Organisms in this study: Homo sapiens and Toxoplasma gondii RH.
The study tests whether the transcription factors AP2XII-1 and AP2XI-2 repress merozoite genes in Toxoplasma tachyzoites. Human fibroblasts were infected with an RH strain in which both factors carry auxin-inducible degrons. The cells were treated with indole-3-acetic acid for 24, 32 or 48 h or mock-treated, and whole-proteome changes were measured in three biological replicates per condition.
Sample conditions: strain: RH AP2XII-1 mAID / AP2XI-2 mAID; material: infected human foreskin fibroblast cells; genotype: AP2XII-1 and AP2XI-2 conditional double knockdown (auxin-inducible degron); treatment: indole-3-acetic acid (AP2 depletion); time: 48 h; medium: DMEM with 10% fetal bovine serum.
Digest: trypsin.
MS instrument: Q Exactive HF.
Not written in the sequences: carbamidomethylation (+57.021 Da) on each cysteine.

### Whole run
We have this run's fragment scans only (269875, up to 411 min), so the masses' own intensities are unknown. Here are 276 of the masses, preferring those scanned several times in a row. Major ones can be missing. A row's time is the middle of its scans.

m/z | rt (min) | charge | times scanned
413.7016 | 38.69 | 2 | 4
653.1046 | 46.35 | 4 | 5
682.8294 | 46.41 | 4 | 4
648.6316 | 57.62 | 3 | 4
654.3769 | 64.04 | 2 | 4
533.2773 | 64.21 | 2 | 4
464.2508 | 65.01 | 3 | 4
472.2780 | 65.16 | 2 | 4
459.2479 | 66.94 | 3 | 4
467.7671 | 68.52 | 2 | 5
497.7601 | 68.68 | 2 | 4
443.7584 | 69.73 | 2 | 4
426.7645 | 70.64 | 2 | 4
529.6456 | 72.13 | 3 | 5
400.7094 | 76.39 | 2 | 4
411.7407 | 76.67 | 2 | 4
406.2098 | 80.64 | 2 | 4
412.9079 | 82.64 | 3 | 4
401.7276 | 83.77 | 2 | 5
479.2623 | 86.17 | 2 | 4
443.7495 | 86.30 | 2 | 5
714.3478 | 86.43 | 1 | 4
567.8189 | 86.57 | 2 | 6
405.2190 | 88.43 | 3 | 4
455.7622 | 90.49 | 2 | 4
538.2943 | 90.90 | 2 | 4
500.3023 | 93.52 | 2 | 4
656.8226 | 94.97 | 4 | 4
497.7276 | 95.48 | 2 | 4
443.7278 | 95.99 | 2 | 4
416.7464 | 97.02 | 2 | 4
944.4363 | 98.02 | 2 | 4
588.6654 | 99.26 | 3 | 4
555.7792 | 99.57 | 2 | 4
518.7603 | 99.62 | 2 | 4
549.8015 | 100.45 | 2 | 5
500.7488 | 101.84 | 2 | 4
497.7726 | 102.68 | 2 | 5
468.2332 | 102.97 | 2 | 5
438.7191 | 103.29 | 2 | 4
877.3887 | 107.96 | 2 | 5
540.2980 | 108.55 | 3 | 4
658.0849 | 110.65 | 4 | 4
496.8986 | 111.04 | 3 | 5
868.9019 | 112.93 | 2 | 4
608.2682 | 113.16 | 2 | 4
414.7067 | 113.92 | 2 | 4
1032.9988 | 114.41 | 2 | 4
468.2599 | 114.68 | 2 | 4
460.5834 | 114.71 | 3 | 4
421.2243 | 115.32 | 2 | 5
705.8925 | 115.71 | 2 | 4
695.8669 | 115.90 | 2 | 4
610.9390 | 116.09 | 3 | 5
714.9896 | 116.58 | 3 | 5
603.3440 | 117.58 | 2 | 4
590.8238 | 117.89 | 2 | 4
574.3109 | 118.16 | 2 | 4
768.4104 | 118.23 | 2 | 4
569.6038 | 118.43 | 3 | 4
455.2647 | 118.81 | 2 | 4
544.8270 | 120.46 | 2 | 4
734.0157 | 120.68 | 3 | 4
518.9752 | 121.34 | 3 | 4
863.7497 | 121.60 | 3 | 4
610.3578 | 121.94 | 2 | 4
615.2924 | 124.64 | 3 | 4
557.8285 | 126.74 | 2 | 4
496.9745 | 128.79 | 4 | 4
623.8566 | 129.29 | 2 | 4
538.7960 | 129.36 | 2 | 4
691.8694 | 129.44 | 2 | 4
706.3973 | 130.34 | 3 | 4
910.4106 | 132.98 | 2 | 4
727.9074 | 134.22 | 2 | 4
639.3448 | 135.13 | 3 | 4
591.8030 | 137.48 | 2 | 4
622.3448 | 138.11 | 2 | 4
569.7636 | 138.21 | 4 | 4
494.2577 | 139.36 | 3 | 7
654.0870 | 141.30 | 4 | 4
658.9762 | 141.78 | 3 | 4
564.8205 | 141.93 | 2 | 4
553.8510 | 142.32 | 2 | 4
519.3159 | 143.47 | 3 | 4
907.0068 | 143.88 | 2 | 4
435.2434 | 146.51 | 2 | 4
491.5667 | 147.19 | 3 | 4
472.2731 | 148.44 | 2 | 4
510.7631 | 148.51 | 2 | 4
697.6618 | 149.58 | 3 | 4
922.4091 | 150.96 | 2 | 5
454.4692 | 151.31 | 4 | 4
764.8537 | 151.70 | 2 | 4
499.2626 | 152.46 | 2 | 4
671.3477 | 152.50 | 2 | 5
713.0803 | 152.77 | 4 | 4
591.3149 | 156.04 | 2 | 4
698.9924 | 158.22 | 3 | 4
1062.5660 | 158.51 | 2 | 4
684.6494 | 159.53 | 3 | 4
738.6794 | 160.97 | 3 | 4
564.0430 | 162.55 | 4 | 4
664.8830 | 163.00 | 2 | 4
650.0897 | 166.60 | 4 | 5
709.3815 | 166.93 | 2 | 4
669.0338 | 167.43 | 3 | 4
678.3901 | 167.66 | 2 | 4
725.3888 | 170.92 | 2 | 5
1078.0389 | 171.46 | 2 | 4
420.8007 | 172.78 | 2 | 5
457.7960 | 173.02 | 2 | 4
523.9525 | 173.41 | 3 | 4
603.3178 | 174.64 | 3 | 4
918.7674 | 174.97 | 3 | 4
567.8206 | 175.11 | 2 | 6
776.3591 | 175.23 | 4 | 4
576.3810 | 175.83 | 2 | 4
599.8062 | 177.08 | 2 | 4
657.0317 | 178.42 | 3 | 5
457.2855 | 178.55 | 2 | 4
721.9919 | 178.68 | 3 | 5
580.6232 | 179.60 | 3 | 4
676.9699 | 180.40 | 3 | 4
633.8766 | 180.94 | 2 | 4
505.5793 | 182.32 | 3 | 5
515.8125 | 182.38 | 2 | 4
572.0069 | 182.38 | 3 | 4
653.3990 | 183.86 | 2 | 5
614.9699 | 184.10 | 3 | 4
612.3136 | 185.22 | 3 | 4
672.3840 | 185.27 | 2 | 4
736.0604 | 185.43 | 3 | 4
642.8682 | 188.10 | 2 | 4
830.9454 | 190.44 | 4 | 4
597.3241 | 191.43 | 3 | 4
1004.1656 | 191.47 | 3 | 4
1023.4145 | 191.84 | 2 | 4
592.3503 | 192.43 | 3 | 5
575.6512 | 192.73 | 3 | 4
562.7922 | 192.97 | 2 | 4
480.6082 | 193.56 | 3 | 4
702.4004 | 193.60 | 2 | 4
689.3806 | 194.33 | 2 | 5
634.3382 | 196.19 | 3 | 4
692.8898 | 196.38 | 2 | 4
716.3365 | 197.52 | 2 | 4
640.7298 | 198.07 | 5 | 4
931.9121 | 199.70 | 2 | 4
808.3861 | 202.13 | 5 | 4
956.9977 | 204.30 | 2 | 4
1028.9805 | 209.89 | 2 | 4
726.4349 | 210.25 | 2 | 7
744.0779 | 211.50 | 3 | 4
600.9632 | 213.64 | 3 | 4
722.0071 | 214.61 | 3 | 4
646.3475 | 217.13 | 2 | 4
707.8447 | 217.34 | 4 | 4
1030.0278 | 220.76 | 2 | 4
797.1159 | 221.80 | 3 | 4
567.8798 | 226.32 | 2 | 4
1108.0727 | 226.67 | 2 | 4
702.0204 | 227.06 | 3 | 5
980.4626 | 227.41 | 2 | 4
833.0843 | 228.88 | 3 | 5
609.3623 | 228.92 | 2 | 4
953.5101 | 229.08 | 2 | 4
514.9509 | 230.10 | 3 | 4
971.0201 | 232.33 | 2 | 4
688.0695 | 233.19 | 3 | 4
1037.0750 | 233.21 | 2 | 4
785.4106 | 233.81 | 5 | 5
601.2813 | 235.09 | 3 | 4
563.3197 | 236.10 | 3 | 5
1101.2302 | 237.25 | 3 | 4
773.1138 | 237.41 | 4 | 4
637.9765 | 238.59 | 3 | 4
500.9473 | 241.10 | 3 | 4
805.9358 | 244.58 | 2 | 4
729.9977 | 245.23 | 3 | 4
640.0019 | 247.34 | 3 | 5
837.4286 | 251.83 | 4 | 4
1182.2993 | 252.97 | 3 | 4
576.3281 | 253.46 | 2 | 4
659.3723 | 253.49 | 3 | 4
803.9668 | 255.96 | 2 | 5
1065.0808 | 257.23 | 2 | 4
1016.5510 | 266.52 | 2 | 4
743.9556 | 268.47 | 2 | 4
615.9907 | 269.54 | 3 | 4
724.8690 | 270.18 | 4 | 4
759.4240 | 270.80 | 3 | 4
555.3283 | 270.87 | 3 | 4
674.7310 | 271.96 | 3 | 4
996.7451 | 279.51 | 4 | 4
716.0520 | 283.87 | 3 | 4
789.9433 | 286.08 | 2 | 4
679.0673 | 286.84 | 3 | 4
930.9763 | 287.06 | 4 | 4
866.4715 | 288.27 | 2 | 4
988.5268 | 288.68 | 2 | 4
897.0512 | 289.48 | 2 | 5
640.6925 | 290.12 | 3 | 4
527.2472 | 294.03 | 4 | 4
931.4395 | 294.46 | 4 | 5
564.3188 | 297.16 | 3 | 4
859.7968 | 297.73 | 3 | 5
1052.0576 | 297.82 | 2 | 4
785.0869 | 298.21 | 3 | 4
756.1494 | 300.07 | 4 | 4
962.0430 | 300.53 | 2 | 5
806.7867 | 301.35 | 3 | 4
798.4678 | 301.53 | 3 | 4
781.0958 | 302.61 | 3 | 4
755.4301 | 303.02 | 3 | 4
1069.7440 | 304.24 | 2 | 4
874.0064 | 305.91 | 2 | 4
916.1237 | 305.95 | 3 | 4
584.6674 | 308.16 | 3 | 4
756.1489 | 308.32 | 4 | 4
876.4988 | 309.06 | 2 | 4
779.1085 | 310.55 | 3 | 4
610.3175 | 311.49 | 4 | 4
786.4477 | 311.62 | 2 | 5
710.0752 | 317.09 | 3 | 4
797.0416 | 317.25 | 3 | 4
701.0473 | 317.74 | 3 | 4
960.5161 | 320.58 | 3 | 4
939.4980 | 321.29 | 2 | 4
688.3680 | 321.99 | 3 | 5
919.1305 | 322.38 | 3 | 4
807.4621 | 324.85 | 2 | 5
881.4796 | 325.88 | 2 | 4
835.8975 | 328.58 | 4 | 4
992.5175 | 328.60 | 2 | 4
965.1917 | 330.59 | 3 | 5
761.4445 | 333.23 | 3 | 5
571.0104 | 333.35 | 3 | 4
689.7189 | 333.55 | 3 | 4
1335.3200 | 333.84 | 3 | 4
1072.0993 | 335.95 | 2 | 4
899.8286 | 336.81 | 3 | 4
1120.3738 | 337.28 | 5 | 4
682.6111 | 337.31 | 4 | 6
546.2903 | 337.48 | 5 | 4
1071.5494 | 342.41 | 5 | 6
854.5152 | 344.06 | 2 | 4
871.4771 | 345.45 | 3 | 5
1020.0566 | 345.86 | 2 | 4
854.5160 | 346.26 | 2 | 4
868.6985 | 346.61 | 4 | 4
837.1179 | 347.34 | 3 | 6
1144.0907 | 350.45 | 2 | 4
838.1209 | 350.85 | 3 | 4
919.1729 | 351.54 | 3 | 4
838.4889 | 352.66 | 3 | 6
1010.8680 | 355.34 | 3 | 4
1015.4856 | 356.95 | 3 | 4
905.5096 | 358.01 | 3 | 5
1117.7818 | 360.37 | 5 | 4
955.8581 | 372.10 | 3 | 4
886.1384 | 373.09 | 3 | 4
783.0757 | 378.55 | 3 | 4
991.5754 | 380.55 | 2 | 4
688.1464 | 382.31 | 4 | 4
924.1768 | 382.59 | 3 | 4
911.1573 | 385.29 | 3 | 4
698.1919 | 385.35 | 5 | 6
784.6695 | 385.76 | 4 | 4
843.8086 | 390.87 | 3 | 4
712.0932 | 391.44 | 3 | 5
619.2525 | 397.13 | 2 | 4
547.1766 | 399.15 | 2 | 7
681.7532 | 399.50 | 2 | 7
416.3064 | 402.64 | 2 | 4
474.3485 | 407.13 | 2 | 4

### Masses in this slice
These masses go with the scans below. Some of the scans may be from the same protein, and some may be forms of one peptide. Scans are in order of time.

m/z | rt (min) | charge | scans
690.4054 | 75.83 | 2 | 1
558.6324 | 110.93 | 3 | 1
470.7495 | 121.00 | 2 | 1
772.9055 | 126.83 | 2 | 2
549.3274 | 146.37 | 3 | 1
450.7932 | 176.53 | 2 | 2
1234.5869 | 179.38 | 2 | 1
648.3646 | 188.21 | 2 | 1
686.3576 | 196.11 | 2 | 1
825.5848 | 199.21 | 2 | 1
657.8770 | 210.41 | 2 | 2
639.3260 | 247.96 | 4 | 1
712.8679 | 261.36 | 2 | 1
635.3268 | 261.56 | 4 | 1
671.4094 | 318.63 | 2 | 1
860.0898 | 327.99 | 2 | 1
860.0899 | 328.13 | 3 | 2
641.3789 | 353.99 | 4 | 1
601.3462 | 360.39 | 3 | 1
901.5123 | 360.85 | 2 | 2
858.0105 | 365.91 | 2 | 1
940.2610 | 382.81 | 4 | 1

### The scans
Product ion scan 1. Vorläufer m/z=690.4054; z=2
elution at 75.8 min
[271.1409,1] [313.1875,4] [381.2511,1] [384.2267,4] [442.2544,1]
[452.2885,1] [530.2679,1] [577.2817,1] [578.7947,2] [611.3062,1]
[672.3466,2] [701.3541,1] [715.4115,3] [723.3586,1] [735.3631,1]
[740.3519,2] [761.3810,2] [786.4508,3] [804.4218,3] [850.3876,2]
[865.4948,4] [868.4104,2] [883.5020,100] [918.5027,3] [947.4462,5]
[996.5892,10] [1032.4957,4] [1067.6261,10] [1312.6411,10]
Suggested sequence: LAQALPAGSSVPLR
Estimated probability: 90%
Explained peaks: 715.4115 y7 | 786.4508 y8 | 883.5020 y9 | 442.2544 y9^2 | 996.5892 y10 | 1067.6261 y11 | 313.1875 b3 | 384.2267 b4 | 865.4948 y9-H2O | 271.1409 AQA internal
Probable second peptide in the scan: DTDPDSKPFSLQETYEAK, 3+, precursor 690.99. Ions: 611.3062 y5 | 740.3519 y6 | 868.4104 y7 | 1312.6411 y11

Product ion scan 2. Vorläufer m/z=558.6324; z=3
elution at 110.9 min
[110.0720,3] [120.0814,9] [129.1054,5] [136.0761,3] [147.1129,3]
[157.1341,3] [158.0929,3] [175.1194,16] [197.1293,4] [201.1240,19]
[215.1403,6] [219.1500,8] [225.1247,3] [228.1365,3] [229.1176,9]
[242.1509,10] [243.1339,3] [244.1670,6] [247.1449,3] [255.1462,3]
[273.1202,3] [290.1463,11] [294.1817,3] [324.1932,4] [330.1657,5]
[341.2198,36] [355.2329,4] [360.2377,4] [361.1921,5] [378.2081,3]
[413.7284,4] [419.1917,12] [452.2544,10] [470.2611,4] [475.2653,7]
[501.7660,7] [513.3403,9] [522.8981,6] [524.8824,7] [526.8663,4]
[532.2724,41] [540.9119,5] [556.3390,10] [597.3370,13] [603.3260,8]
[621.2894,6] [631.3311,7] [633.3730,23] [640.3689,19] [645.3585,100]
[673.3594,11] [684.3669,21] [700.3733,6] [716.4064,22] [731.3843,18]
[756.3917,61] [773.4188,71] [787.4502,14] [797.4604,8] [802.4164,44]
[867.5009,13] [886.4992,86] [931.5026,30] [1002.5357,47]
Suggested sequence: ELTDLVASQLQDGRK isolated at M+1
Estimated probability: 99%
Explained peaks: 147.1129 y1 | 360.2377 y3 | 475.2653 y4 | 603.3260 y5 | 716.4064 y6 | 931.5026 y8 | 1002.5357 y9 | 501.7660 y9^2 | 243.1339 b2 | 413.7284 y7-H2O^2 | 225.1247 b2-H2O | 215.1403 a2

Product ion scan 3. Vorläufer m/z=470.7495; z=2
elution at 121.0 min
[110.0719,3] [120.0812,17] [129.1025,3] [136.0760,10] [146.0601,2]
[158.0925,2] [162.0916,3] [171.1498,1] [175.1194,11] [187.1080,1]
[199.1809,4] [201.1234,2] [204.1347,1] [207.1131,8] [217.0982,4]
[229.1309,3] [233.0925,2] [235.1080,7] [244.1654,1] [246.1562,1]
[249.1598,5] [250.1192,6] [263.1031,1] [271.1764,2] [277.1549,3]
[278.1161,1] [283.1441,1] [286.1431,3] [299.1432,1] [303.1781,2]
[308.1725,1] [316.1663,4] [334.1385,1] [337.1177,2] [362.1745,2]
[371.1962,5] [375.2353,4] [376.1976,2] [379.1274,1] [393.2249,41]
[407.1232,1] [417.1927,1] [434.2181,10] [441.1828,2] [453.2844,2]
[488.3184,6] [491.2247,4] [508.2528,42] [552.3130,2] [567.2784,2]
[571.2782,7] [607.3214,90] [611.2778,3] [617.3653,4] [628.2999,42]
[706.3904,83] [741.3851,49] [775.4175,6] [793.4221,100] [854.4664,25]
Suggested sequence: FSVVDFAR
Estimated probability: 99%
Explained peaks: 175.1194 y1 | 246.1562 y2 | 393.2249 y3 | 508.2528 y4 | 607.3214 y5 | 706.3904 y6 | 793.4221 y7 | 235.1080 b2 | 158.0925 y1-NH3 | 229.1309 y2-NH3 | 376.1976 y3-NH3 | 491.2247 y4-NH3 | 775.4175 y7-H2O | 217.0982 b2-H2O | 316.1663 b3-H2O | 207.1131 a2 | 187.1080 SV internal | 263.1031 DF internal | 334.1385 DFA internal | 362.1745 VDF internal | 120.0812 imm. F

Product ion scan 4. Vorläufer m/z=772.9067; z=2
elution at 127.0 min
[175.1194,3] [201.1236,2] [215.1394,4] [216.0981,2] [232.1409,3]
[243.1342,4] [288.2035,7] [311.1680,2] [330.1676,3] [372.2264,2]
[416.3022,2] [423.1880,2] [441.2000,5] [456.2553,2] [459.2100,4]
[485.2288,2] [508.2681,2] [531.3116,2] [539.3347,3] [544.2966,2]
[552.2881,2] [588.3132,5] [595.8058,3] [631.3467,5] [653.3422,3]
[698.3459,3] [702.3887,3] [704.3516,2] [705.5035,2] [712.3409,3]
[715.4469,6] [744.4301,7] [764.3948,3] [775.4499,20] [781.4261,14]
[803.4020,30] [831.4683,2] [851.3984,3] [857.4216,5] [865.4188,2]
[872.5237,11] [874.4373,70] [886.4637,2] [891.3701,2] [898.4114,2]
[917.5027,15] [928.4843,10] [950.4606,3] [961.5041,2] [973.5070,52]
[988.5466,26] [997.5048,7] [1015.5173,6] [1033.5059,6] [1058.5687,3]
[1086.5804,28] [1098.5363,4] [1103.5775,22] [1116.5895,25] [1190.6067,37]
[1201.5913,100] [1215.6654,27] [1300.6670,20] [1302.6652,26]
Suggested sequence: ELTDLVASQLQDGR
Estimated probability: 90%
Explained peaks: 175.1194 y1 | 232.1409 y2 | 588.3132 y5 | 803.4020 y7 | 874.4373 y8 | 973.5070 y9 | 1302.6652 y12 | 243.1342 b2 | 459.2100 b4 | 441.2000 b4-H2O | 215.1394 a2 | 330.1676 LTD internal

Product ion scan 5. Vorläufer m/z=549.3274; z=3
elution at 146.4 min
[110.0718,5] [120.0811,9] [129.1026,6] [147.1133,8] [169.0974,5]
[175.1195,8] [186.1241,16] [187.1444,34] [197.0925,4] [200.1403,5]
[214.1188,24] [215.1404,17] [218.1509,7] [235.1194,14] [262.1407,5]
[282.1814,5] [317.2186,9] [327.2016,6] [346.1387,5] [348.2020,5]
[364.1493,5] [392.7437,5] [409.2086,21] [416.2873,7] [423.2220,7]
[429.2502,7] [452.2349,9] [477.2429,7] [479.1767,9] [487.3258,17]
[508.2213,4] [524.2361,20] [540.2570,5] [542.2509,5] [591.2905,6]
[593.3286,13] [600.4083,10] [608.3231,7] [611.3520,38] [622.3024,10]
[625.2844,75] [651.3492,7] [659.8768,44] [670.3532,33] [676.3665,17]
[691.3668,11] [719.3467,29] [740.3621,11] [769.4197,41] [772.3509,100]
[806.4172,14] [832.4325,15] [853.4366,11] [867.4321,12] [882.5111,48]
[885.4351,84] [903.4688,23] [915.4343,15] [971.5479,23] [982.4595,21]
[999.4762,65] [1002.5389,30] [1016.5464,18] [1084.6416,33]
Suggested sequence: TLIPHLENQIAVVAK
Estimated probability: 99%
Explained peaks: 147.1133 y1 | 218.1509 y2 | 317.2186 y3 | 416.2873 y4 | 487.3258 y5 | 600.4083 y6 | 971.5479 y9 | 1084.6416 y10 | 611.3520 y11^2 | 659.8768 y12^2 | 215.1404 b2 | 129.1026 y1-H2O | 200.1403 y2-H2O | 187.1444 a2 | 348.2020 IPH internal | 477.2429 PHLE internal | 591.2905 PHLEN internal | 719.3467 PHLENQ internal | 110.0718 imm. H
Probable second peptide in the scan: VNLFTDFDK, 2+, precursor 549.78. Ions: 214.1188 b2 | 262.1407 y2 | 327.2016 b3 | 409.2086 y3 | 524.2361 y4 | 625.2844 y5 | 772.3509 y6 | 885.4351 y7 | 999.4762 y8

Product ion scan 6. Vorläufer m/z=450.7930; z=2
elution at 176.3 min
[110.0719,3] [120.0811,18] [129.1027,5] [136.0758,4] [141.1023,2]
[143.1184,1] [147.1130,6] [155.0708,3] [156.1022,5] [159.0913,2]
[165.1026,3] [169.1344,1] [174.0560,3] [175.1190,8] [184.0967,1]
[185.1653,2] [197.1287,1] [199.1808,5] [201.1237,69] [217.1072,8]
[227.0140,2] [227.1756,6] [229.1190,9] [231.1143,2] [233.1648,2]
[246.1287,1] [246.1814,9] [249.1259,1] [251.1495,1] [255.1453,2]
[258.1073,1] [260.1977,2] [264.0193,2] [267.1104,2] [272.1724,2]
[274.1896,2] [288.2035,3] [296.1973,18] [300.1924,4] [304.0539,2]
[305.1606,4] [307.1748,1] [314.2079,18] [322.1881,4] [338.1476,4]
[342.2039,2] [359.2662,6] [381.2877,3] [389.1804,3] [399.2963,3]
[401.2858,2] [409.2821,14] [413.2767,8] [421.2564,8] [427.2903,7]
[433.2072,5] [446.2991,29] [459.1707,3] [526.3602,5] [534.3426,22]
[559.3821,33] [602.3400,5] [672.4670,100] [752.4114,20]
Suggested sequence: DILLSLVK
Estimated probability: 99%
Explained peaks: 147.1130 y1 | 246.1814 y2 | 359.2662 y3 | 446.2991 y4 | 559.3821 y5 | 672.4670 y6 | 229.1190 b2 | 342.2039 b3 | 129.1027 y1-H2O | 201.1237 a2 | 314.2079 a3 | 199.1808 IL-CO internal | 227.1756 IL internal | 300.1924 SLV internal | 413.2767 LSLV internal | 427.2903 ILLS internal

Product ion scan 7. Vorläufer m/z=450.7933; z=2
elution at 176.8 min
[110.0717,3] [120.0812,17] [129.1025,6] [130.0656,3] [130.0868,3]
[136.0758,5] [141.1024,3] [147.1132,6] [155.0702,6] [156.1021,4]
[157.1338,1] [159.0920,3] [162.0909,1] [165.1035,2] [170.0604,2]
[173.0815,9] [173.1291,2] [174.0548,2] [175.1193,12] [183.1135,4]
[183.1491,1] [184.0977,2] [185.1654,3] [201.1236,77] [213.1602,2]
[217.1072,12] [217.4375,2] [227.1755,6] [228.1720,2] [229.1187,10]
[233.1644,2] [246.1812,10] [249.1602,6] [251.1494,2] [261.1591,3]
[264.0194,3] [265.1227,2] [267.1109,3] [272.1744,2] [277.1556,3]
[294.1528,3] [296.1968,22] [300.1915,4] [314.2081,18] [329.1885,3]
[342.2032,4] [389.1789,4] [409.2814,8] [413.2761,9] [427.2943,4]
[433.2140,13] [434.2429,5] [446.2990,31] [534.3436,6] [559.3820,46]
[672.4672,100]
Same precursor as scan 6. Recurring here: that scan's b2, b3, y1, y2, y4, y5 and y6.
Suggested sequence: DILLSLVK
Estimated probability: 99%
Explained peaks: 147.1132 y1 | 246.1812 y2 | 446.2990 y4 | 559.3820 y5 | 672.4672 y6 | 229.1187 b2 | 342.2032 b3 | 129.1025 y1-H2O | 130.0868 y1-NH3 | 228.1720 y2-H2O | 201.1236 a2 | 314.2081 a3 | 185.1654 LV-CO internal | 213.1602 LV internal | 227.1755 IL internal | 300.1915 SLV internal | 413.2761 LSLV internal | 427.2943 ILLS internal

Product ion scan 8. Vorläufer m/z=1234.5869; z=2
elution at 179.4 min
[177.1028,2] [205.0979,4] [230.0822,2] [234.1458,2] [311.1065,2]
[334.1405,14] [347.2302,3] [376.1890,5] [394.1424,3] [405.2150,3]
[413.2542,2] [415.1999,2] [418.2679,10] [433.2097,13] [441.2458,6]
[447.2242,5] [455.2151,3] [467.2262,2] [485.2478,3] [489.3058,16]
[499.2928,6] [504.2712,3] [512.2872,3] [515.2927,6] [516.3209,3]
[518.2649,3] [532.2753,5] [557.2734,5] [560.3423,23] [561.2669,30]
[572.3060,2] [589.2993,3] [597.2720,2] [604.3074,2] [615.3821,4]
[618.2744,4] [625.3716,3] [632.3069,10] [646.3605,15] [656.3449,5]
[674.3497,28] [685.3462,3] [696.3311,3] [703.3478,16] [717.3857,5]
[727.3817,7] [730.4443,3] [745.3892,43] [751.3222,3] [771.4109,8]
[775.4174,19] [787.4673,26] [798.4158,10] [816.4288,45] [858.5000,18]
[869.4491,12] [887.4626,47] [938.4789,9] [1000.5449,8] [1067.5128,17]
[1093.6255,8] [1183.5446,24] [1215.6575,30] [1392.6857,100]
Suggested sequence: unknown

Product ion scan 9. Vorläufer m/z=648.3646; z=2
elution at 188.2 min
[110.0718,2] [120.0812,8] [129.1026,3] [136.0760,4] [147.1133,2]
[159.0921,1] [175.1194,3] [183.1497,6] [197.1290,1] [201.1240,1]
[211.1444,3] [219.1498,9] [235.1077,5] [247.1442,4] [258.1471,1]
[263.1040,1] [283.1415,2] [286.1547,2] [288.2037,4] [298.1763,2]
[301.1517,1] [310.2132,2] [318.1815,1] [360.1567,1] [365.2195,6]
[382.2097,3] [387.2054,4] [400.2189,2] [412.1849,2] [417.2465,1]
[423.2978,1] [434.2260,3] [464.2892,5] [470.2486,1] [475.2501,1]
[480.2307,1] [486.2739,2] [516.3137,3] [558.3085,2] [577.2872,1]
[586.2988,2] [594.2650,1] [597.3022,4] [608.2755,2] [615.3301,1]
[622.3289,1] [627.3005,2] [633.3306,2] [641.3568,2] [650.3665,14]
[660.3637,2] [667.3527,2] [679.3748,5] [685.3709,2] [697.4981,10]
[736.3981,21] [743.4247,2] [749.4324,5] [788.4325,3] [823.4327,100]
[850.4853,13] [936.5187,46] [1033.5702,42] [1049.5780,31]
Suggested sequence: FVAQTVWVFAK
Estimated probability: 99%
Explained peaks: 147.1133 y1 | 365.2195 y3 | 464.2892 y4 | 650.3665 y5 | 749.4324 y6 | 850.4853 y7 | 1049.5780 y9 | 247.1442 b2 | 318.1815 b3 | 129.1026 y1-H2O | 201.1240 y2-NH3 | 633.3306 y5-NH3 | 219.1498 a2 | 283.1415 AQT-H2O internal | 301.1517 AQT internal | 387.2054 TVW internal | 400.2189 VAQT internal | 486.2739 TVWV internal | 120.0812 imm. F | 159.0921 imm. W
Probable second peptide in the scan: DFPLSGYVELR, 2+, precursor 648.34. Ions: 175.1194 y1 | 263.1040 b2 | 288.2037 y2 | 360.1567 b3 | 417.2465 y3 | 516.3137 y4 | 679.3748 y5 | 736.3981 y6 | 823.4327 y7 | 936.5187 y8 | 1033.5702 y9

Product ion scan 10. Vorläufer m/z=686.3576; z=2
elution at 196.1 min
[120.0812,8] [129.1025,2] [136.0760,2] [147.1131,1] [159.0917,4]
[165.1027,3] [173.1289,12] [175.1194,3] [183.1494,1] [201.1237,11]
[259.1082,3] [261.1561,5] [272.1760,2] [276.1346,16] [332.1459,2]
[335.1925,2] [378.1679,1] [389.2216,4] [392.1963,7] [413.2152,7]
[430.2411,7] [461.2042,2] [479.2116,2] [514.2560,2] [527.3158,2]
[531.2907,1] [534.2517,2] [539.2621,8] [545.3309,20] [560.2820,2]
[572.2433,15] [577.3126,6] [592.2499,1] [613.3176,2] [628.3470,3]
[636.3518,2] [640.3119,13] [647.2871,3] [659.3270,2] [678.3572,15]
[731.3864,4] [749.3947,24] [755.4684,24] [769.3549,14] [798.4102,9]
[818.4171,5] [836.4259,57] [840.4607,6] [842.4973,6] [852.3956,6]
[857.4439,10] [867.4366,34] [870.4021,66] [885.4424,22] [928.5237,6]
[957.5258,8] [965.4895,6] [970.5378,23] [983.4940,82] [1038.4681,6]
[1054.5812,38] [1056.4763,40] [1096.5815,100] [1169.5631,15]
Suggested sequence: FQLFSATFPSAR
Estimated probability: 99%
Explained peaks: 175.1194 y1 | 430.2411 y4 | 577.3126 y5 | 678.3572 y6 | 749.3947 y7 | 836.4259 y8 | 983.4940 y9 | 1096.5815 y10 | 276.1346 b2 | 389.2216 b3 | 413.2152 y4-NH3 | 560.2820 y5-NH3 | 731.3864 y7-H2O | 818.4171 y8-H2O | 965.4895 y9-H2O | 259.1082 b2-NH3 | 120.0812 imm. F

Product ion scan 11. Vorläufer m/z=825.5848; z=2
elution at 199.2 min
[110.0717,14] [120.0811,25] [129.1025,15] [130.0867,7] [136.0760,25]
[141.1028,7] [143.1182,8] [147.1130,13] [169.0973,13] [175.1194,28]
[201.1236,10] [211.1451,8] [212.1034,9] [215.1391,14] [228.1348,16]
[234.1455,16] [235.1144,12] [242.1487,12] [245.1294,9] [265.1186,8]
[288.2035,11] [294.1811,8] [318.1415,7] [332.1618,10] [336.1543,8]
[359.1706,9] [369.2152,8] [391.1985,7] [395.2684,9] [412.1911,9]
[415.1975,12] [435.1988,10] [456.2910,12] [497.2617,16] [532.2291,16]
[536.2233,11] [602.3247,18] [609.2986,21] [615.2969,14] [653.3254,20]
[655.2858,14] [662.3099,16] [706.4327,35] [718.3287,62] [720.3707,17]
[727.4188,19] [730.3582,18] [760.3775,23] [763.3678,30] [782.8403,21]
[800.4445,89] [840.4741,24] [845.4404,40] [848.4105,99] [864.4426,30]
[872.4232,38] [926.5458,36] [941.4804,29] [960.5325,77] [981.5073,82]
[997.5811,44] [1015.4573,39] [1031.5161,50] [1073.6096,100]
Suggested sequence: unidentified

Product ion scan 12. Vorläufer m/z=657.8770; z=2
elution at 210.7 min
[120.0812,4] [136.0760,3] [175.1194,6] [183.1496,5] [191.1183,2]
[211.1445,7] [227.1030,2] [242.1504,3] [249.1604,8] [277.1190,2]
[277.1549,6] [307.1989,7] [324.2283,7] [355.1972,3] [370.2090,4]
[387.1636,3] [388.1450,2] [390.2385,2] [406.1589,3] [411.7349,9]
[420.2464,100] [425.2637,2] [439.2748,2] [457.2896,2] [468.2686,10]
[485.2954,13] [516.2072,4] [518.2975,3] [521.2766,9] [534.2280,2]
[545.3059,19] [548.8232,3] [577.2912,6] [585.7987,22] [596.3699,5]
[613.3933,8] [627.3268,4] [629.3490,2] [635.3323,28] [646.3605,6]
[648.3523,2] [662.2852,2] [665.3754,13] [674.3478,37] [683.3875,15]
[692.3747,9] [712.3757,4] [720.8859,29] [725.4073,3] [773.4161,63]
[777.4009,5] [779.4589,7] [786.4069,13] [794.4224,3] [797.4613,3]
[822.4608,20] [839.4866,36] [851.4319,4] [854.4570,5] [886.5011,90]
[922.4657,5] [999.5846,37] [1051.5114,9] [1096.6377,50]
Suggested sequence: AFPLLVEGALER
Estimated probability: 99%
Explained peaks: 175.1194 y1 | 545.3059 y5 | 674.3478 y6 | 773.4161 y7 | 886.5011 y8 | 999.5846 y9 | 1096.6377 y10 | 548.8232 y10^2 | 191.1183 a2 | 242.1504 GAL internal | 324.2283 PLL internal | 120.0812 imm. F

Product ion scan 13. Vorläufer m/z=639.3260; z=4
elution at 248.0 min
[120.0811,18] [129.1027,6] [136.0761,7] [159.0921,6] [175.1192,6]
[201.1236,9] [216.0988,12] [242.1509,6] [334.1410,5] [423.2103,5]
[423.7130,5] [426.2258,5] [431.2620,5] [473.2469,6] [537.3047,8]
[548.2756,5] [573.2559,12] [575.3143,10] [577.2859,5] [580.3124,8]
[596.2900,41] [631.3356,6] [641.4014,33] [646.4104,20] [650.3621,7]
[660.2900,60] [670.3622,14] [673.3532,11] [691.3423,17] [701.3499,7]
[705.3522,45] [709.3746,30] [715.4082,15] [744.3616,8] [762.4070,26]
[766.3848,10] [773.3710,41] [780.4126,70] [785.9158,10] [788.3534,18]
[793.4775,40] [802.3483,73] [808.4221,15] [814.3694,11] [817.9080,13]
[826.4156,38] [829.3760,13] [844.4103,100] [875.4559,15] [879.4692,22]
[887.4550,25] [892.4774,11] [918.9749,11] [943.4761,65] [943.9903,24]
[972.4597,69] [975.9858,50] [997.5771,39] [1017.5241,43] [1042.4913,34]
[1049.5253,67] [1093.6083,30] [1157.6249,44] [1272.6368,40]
Suggested sequence: AGISQFDAIELHDTLVALSM[Oxidation]NHR
Estimated probability: 99%
Explained peaks: 175.1192 y1 | 426.2258 y3 | 573.2559 y4 | 660.2900 y5 | 773.3710 y6 | 844.4103 y7 | 943.4761 y8 | 1272.6368 y11 | 705.3522 y12^2 | 826.4156 y14^2 | 975.9858 y17^2 | 1049.5253 y18^2 | 242.1509 b3 | 596.2900 y5-CH4SO | 709.3746 y6-CH4SO | 780.4126 y7-CH4SO | 1093.6083 y10-CH4SO | 673.3532 y12-CH4SO^2 | 817.9080 y14-NH3^2 | 943.9903 y17-CH4SO^2 | 1017.5241 y18-CH4SO^2 | 334.1410 FDA internal | 120.0811 imm. F

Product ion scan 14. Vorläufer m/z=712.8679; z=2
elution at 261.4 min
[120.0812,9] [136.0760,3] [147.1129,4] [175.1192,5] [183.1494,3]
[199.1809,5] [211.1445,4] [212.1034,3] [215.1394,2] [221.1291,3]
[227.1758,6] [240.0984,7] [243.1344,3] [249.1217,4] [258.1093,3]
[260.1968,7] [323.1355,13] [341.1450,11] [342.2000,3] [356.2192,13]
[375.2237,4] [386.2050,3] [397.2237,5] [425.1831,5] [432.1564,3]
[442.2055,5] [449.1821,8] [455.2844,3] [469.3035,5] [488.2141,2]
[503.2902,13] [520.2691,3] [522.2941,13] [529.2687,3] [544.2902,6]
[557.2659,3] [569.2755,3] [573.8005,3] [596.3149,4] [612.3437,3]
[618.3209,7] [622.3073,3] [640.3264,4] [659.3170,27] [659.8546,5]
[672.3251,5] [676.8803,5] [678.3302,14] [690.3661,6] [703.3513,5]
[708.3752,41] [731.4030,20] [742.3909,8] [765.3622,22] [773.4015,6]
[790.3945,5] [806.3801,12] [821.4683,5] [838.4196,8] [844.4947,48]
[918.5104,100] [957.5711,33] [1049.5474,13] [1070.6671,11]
Suggested sequence: EQTFPIWFDLK isolated at M+1
Estimated probability: 99%
Explained peaks: 147.1129 y1 | 260.1968 y2 | 375.2237 y3 | 522.2941 y4 | 708.3752 y5 | 821.4683 y6 | 918.5104 y7 | 258.1093 b2 | 690.3661 y5-H2O | 240.0984 b2-H2O | 341.1450 b3-H2O | 488.2141 b4-H2O | 397.2237 PIW internal | 449.1821 WFD internal | 544.2902 FPIW internal | 659.3170 PIWFD internal | 120.0812 imm. F

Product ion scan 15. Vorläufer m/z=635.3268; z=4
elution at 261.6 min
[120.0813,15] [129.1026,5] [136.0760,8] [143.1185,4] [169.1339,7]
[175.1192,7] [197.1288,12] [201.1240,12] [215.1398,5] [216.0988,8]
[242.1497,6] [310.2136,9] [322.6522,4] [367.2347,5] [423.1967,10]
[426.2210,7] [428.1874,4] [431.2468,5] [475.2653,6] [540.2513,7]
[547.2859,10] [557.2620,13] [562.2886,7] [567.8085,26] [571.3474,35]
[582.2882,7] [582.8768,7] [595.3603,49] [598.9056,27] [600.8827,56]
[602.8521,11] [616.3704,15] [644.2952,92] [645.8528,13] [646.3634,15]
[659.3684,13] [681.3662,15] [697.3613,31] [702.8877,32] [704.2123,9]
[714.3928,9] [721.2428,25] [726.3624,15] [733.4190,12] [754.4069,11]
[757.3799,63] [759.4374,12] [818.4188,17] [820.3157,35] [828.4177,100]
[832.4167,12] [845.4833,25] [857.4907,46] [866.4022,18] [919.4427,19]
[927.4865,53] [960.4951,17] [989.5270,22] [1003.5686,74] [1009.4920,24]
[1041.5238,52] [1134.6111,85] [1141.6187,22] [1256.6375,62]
Compared with scan 13, the neutral mass is about 16.00 Da lighter. Recurring here: that scan's b3, y1 and y3. Shifted by that mass: that scan's y4 to 557.2620, y5 to 644.2952, y6 to 757.3799, y7 to 828.4177, y8 to 927.4865.
Suggested sequence: AGISQFDAIELHDTLVALSMNHR
Estimated probability: 99%
Explained peaks: 175.1192 y1 | 426.2210 y3 | 557.2620 y4 | 644.2952 y5 | 322.6522 y5^2 | 757.3799 y6 | 828.4177 y7 | 927.4865 y8 | 1141.6187 y10 | 1256.6375 y11 | 697.3613 y12^2 | 818.4188 y14^2 | 1041.5238 y18^2 | 242.1497 b3 | 120.0813 imm. F
Probable second peptide in the scan: SSGDMENVPVLLGVMGTLHPHTLK, 4+, precursor 633.83. Ions: 595.3603 y5 | 721.2428 b7 | 820.3157 b8 | 1003.5686 y9 | 1134.6111 y10

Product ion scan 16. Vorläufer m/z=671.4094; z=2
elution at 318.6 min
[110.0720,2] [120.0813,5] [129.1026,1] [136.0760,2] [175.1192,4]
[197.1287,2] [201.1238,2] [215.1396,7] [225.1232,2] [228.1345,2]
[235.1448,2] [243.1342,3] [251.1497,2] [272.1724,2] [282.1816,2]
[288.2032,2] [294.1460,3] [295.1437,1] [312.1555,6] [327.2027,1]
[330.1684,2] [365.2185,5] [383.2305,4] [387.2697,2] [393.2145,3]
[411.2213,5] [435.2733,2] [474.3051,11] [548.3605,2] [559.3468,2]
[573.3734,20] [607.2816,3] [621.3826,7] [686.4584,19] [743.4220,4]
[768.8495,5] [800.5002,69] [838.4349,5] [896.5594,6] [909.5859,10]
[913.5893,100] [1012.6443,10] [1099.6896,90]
Suggested sequence: ELSVLNLVSVLR
Estimated probability: 99%
Explained peaks: 175.1192 y1 | 288.2032 y2 | 387.2697 y3 | 474.3051 y4 | 573.3734 y5 | 686.4584 y6 | 800.5002 y7 | 913.5893 y8 | 1012.6443 y9 | 1099.6896 y10 | 243.1342 b2 | 330.1684 b3 | 896.5594 y8-NH3 | 225.1232 b2-H2O | 312.1555 b3-H2O | 411.2213 b4-H2O | 215.1396 a2 | 201.1238 LS internal | 228.1345 LN internal | 327.2027 VLN internal

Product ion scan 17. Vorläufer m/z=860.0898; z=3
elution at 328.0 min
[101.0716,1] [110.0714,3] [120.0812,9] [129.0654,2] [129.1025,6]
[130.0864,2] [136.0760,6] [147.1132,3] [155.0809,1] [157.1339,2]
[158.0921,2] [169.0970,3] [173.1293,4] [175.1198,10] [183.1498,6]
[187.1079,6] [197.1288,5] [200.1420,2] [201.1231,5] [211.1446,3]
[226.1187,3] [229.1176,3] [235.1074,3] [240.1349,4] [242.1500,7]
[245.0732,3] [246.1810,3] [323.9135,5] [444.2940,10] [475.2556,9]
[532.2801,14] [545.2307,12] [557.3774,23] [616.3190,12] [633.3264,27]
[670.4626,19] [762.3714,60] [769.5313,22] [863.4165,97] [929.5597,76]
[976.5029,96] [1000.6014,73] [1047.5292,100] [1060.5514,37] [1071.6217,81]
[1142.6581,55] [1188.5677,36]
Suggested sequence: GDAHAGEHQADEAFAAACVLLGLVR
Estimated probability: 90%
Explained peaks: 175.1198 y1 | 444.2940 y4 | 557.3774 y5 | 670.4626 y6 | 769.5313 y7 | 929.5597 y8 | 1000.6014 y9 | 158.0921 y1-NH3 | 129.0654 AG internal | 101.0716 imm. Q | 110.0714 imm. H | 120.0812 imm. F

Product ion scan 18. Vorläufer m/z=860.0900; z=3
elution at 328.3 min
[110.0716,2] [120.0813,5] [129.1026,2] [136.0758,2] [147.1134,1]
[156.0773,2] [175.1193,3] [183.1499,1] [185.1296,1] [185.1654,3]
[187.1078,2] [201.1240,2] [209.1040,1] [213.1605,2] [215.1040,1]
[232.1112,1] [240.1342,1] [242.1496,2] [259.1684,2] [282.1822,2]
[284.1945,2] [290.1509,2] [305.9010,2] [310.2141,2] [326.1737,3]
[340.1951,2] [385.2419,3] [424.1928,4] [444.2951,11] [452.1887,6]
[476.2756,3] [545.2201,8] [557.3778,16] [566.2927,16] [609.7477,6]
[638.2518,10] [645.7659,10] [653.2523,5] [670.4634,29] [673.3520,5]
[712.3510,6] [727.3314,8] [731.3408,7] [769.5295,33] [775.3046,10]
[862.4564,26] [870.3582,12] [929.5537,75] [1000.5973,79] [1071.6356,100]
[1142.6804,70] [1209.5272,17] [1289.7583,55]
The same precursor as scan 17 and at about the same time. Shared peaks include scan 17's y1, y4, y5, y6, y7, y8 and y9.
Suggested sequence: GDAHAGEHQADEAFAAACVLLGLVR
Estimated probability: 99%
Explained peaks: 175.1193 y1 | 444.2951 y4 | 557.3778 y5 | 670.4634 y6 | 769.5295 y7 | 929.5537 y8 | 1000.5973 y9 | 1071.6356 y10 | 1142.6804 y11 | 1289.7583 y12 | 452.1887 b5 | 638.2518 b7 | 775.3046 b8 | 545.2201 b11^2 | 609.7477 b12^2 | 424.1928 a5 | 185.1654 VL-CO internal | 209.1040 AH internal | 213.1605 VL internal | 284.1945 LLG internal | 290.1509 AFA internal | 110.0716 imm. H | 120.0813 imm. F

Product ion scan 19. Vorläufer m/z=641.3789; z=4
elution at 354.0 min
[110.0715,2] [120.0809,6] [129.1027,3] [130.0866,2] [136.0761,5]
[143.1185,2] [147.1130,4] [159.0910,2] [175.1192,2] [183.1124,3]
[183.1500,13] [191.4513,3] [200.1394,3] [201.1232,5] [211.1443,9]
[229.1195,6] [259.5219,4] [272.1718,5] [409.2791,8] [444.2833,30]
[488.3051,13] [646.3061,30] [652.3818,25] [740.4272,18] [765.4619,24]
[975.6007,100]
Suggested sequence: LDPLTASLLWHGAVLPLIAHPSLK
Estimated probability: 90%
Explained peaks: 147.1130 y1 | 444.2833 y4 | 652.3818 y6 | 765.4619 y7 | 975.6007 y9 | 488.3051 y9^2 | 229.1195 b2 | 129.1027 y1-H2O | 130.0866 y1-NH3 | 201.1232 a2 | 183.1500 PL-CO internal | 211.1443 PL internal | 110.0715 imm. H | 159.0910 imm. W

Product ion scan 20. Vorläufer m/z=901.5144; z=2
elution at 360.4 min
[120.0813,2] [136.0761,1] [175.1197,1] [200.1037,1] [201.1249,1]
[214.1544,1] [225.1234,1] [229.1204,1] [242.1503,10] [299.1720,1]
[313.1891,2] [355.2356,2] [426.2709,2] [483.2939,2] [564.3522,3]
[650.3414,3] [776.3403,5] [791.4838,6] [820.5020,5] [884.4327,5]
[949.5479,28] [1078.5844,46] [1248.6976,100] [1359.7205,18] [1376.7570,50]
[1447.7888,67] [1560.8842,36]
Suggested sequence: IQIAQGLESAVQYLLR
Estimated probability: 99%
Explained peaks: 175.1197 y1 | 564.3522 y4 | 791.4838 y6 | 949.5479 y8 | 1078.5844 y9 | 1248.6976 y11 | 1376.7570 y12 | 1447.7888 y13 | 1560.8842 y14 | 242.1503 b2 | 355.2356 b3 | 426.2709 b4 | 1359.7205 y12-NH3 | 225.1234 b2-NH3 | 214.1544 a2 | 200.1037 AQ internal | 299.1720 QGL internal | 313.1891 QIA internal | 136.0761 imm. Y

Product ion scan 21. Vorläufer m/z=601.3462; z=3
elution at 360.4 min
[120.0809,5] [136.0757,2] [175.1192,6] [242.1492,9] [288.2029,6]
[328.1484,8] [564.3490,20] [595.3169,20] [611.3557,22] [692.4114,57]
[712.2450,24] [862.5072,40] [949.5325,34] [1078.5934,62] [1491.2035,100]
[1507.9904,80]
Same neutral mass as scan 20, in a different charge state and at about the same time. Recurring here: that scan's b2, y1, y4, y8 and y9.
Suggested sequence: IQIAQGLESAVQYLLR
Estimated probability: 99%
Explained peaks: 175.1192 y1 | 288.2029 y2 | 564.3490 y4 | 692.4114 y5 | 862.5072 y7 | 949.5325 y8 | 1078.5934 y9 | 242.1492 b2 | 611.3557 b6 | 136.0757 imm. Y

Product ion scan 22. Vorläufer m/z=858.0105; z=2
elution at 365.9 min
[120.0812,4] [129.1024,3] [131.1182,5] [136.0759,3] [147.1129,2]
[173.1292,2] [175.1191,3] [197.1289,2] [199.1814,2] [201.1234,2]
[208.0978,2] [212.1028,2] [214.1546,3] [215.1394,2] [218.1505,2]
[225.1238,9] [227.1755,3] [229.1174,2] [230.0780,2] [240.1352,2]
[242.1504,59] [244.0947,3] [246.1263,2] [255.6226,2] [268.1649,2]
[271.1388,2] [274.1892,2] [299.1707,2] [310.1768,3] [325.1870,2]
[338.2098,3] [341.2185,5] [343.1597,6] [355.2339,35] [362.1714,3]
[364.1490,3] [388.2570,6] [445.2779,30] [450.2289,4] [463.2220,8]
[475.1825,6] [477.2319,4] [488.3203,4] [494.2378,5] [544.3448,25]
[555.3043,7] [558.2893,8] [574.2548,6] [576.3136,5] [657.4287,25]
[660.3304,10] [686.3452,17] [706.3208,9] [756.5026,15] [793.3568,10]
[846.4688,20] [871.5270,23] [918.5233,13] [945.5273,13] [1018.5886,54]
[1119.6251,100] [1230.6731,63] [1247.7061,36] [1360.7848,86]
Suggested sequence: LQILQTFDVLVGGLAK
Estimated probability: 99%
Explained peaks: 147.1129 y1 | 218.1505 y2 | 388.2570 y4 | 445.2779 y5 | 544.3448 y6 | 657.4287 y7 | 756.5026 y8 | 871.5270 y9 | 1018.5886 y10 | 1247.7061 y12 | 1360.7848 y13 | 242.1504 b2 | 355.2339 b3 | 129.1024 y1-H2O | 201.1234 y2-NH3 | 1230.6731 y12-NH3 | 225.1238 b2-NH3 | 338.2098 b3-NH3 | 214.1546 a2 | 199.1814 IL-CO internal | 227.1755 IL internal | 299.1707 GGLA internal | 362.1714 FDV internal | 364.1490 TFD internal | 463.2220 TFDV internal | 120.0812 imm. F

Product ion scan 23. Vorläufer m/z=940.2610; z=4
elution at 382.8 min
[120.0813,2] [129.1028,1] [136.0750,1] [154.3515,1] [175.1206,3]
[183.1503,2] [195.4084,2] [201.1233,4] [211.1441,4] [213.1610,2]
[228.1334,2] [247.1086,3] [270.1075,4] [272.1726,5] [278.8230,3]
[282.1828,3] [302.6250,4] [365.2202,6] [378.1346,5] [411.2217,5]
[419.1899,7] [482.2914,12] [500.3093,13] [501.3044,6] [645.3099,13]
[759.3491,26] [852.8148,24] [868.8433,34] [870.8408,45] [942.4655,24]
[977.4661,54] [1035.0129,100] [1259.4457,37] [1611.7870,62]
Suggested sequence: SILSVIVGPDLAPLAELPAESILSGVHTPQLSDFDR isolated at M+1
Estimated probability: 60%
Explained peaks: 175.1206 y1 | 977.4661 y8 | 1035.0129 y19^2 | 201.1233 b2 | 500.3093 b5 | 942.4655 y17-NH3^2 | 482.2914 b5-H2O | 183.1503 PL-CO internal | 211.1441 PL internal | 213.1610 VI internal | 270.1075 GPD internal | 282.1828 LAP internal | 411.2217 PLAE internal | 120.0813 imm. F

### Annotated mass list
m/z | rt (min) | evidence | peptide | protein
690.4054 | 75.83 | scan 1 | LAQALPAGSSVPLR | Uncharacterized protein (B6KHH9)
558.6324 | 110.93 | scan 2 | ELTDLVASQLQDGRK isolated at M+1 | Uncharacterized protein (B6KHH9)
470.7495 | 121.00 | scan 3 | FSVVDFAR | Uncharacterized protein (B6KHH9)
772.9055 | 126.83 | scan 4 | ELTDLVASQLQDGR | Uncharacterized protein (B6KHH9)
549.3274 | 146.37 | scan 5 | TLIPHLENQIAVVAK | Uncharacterized protein (B6KHH9)
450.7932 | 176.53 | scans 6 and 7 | DILLSLVK | Exportin-5 C-terminal domain-containing protein (V4Z0I5)
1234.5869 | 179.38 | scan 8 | not assigned | -
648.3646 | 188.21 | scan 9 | FVAQTVWVFAK | Uncharacterized protein (B6KHH9)
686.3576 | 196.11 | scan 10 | FQLFSATFPSAR | Exportin-5 C-terminal domain-containing protein (V4Z0I5)
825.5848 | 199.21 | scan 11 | not assigned | -
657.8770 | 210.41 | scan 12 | AFPLLVEGALER | Exportin-5 C-terminal domain-containing protein (V4Z0I5)
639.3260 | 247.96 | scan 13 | AGISQFDAIELHDTLVALSM[Oxidation]NHR | Uncharacterized protein (B6KHH9)
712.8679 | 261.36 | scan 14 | EQTFPIWFDLK isolated at M+1 | Exportin-5 C-terminal domain-containing protein (V4Z0I5)
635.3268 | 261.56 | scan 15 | AGISQFDAIELHDTLVALSMNHR | Uncharacterized protein (B6KHH9)
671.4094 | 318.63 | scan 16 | ELSVLNLVSVLR | Uncharacterized protein (B6KHH9)
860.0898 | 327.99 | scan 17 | GDAHAGEHQADEAFAAACVLLGLVR | Exportin-5 C-terminal domain-containing protein (V4Z0I5)
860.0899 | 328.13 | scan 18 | GDAHAGEHQADEAFAAACVLLGLVR | Exportin-5 C-terminal domain-containing protein (V4Z0I5)
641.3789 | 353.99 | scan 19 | LDPLTASLLWHGAVLPLIAHPSLK | Exportin-5 C-terminal domain-containing protein (V4Z0I5)
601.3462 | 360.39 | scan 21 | IQIAQGLESAVQYLLR | Exportin-5 C-terminal domain-containing protein (V4Z0I5)
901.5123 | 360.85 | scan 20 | IQIAQGLESAVQYLLR | Exportin-5 C-terminal domain-containing protein (V4Z0I5)
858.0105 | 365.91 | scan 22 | LQILQTFDVLVGGLAK | Exportin-5 C-terminal domain-containing protein (V4Z0I5)
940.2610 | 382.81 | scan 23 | SILSVIVGPDLAPLAELPAESILSGVHTPQLSDFDR isolated at M+1 (uncertain) | Exportin-5 C-terminal domain-containing protein (V4Z0I5), if the peptide is right

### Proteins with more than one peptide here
- Scans 1, 2, 3, 4, 5, 9, 13, 15 and 16: 8 peptides of Uncharacterized protein (BN1205_002140, B6KHH9, Toxoplasma gondii). These scans cover residues 163-177, 257-268, 294-316, 360-374, 382-392 and 414-435 of its 568 residues.
- Scans 6, 7, 10, 12, 14, 17, 18, 19, 20, 21 and 22: 8 peptides of Exportin-5 C-terminal domain-containing protein (TGVEG_288460, V4Z0I5, Toxoplasma gondii). These scans cover residues 63-74, 233-257, 277-292, 335-342, 355-370, 441-464, 480-491 and 530-540 of its 1816 residues. Scan 23 may belong here too.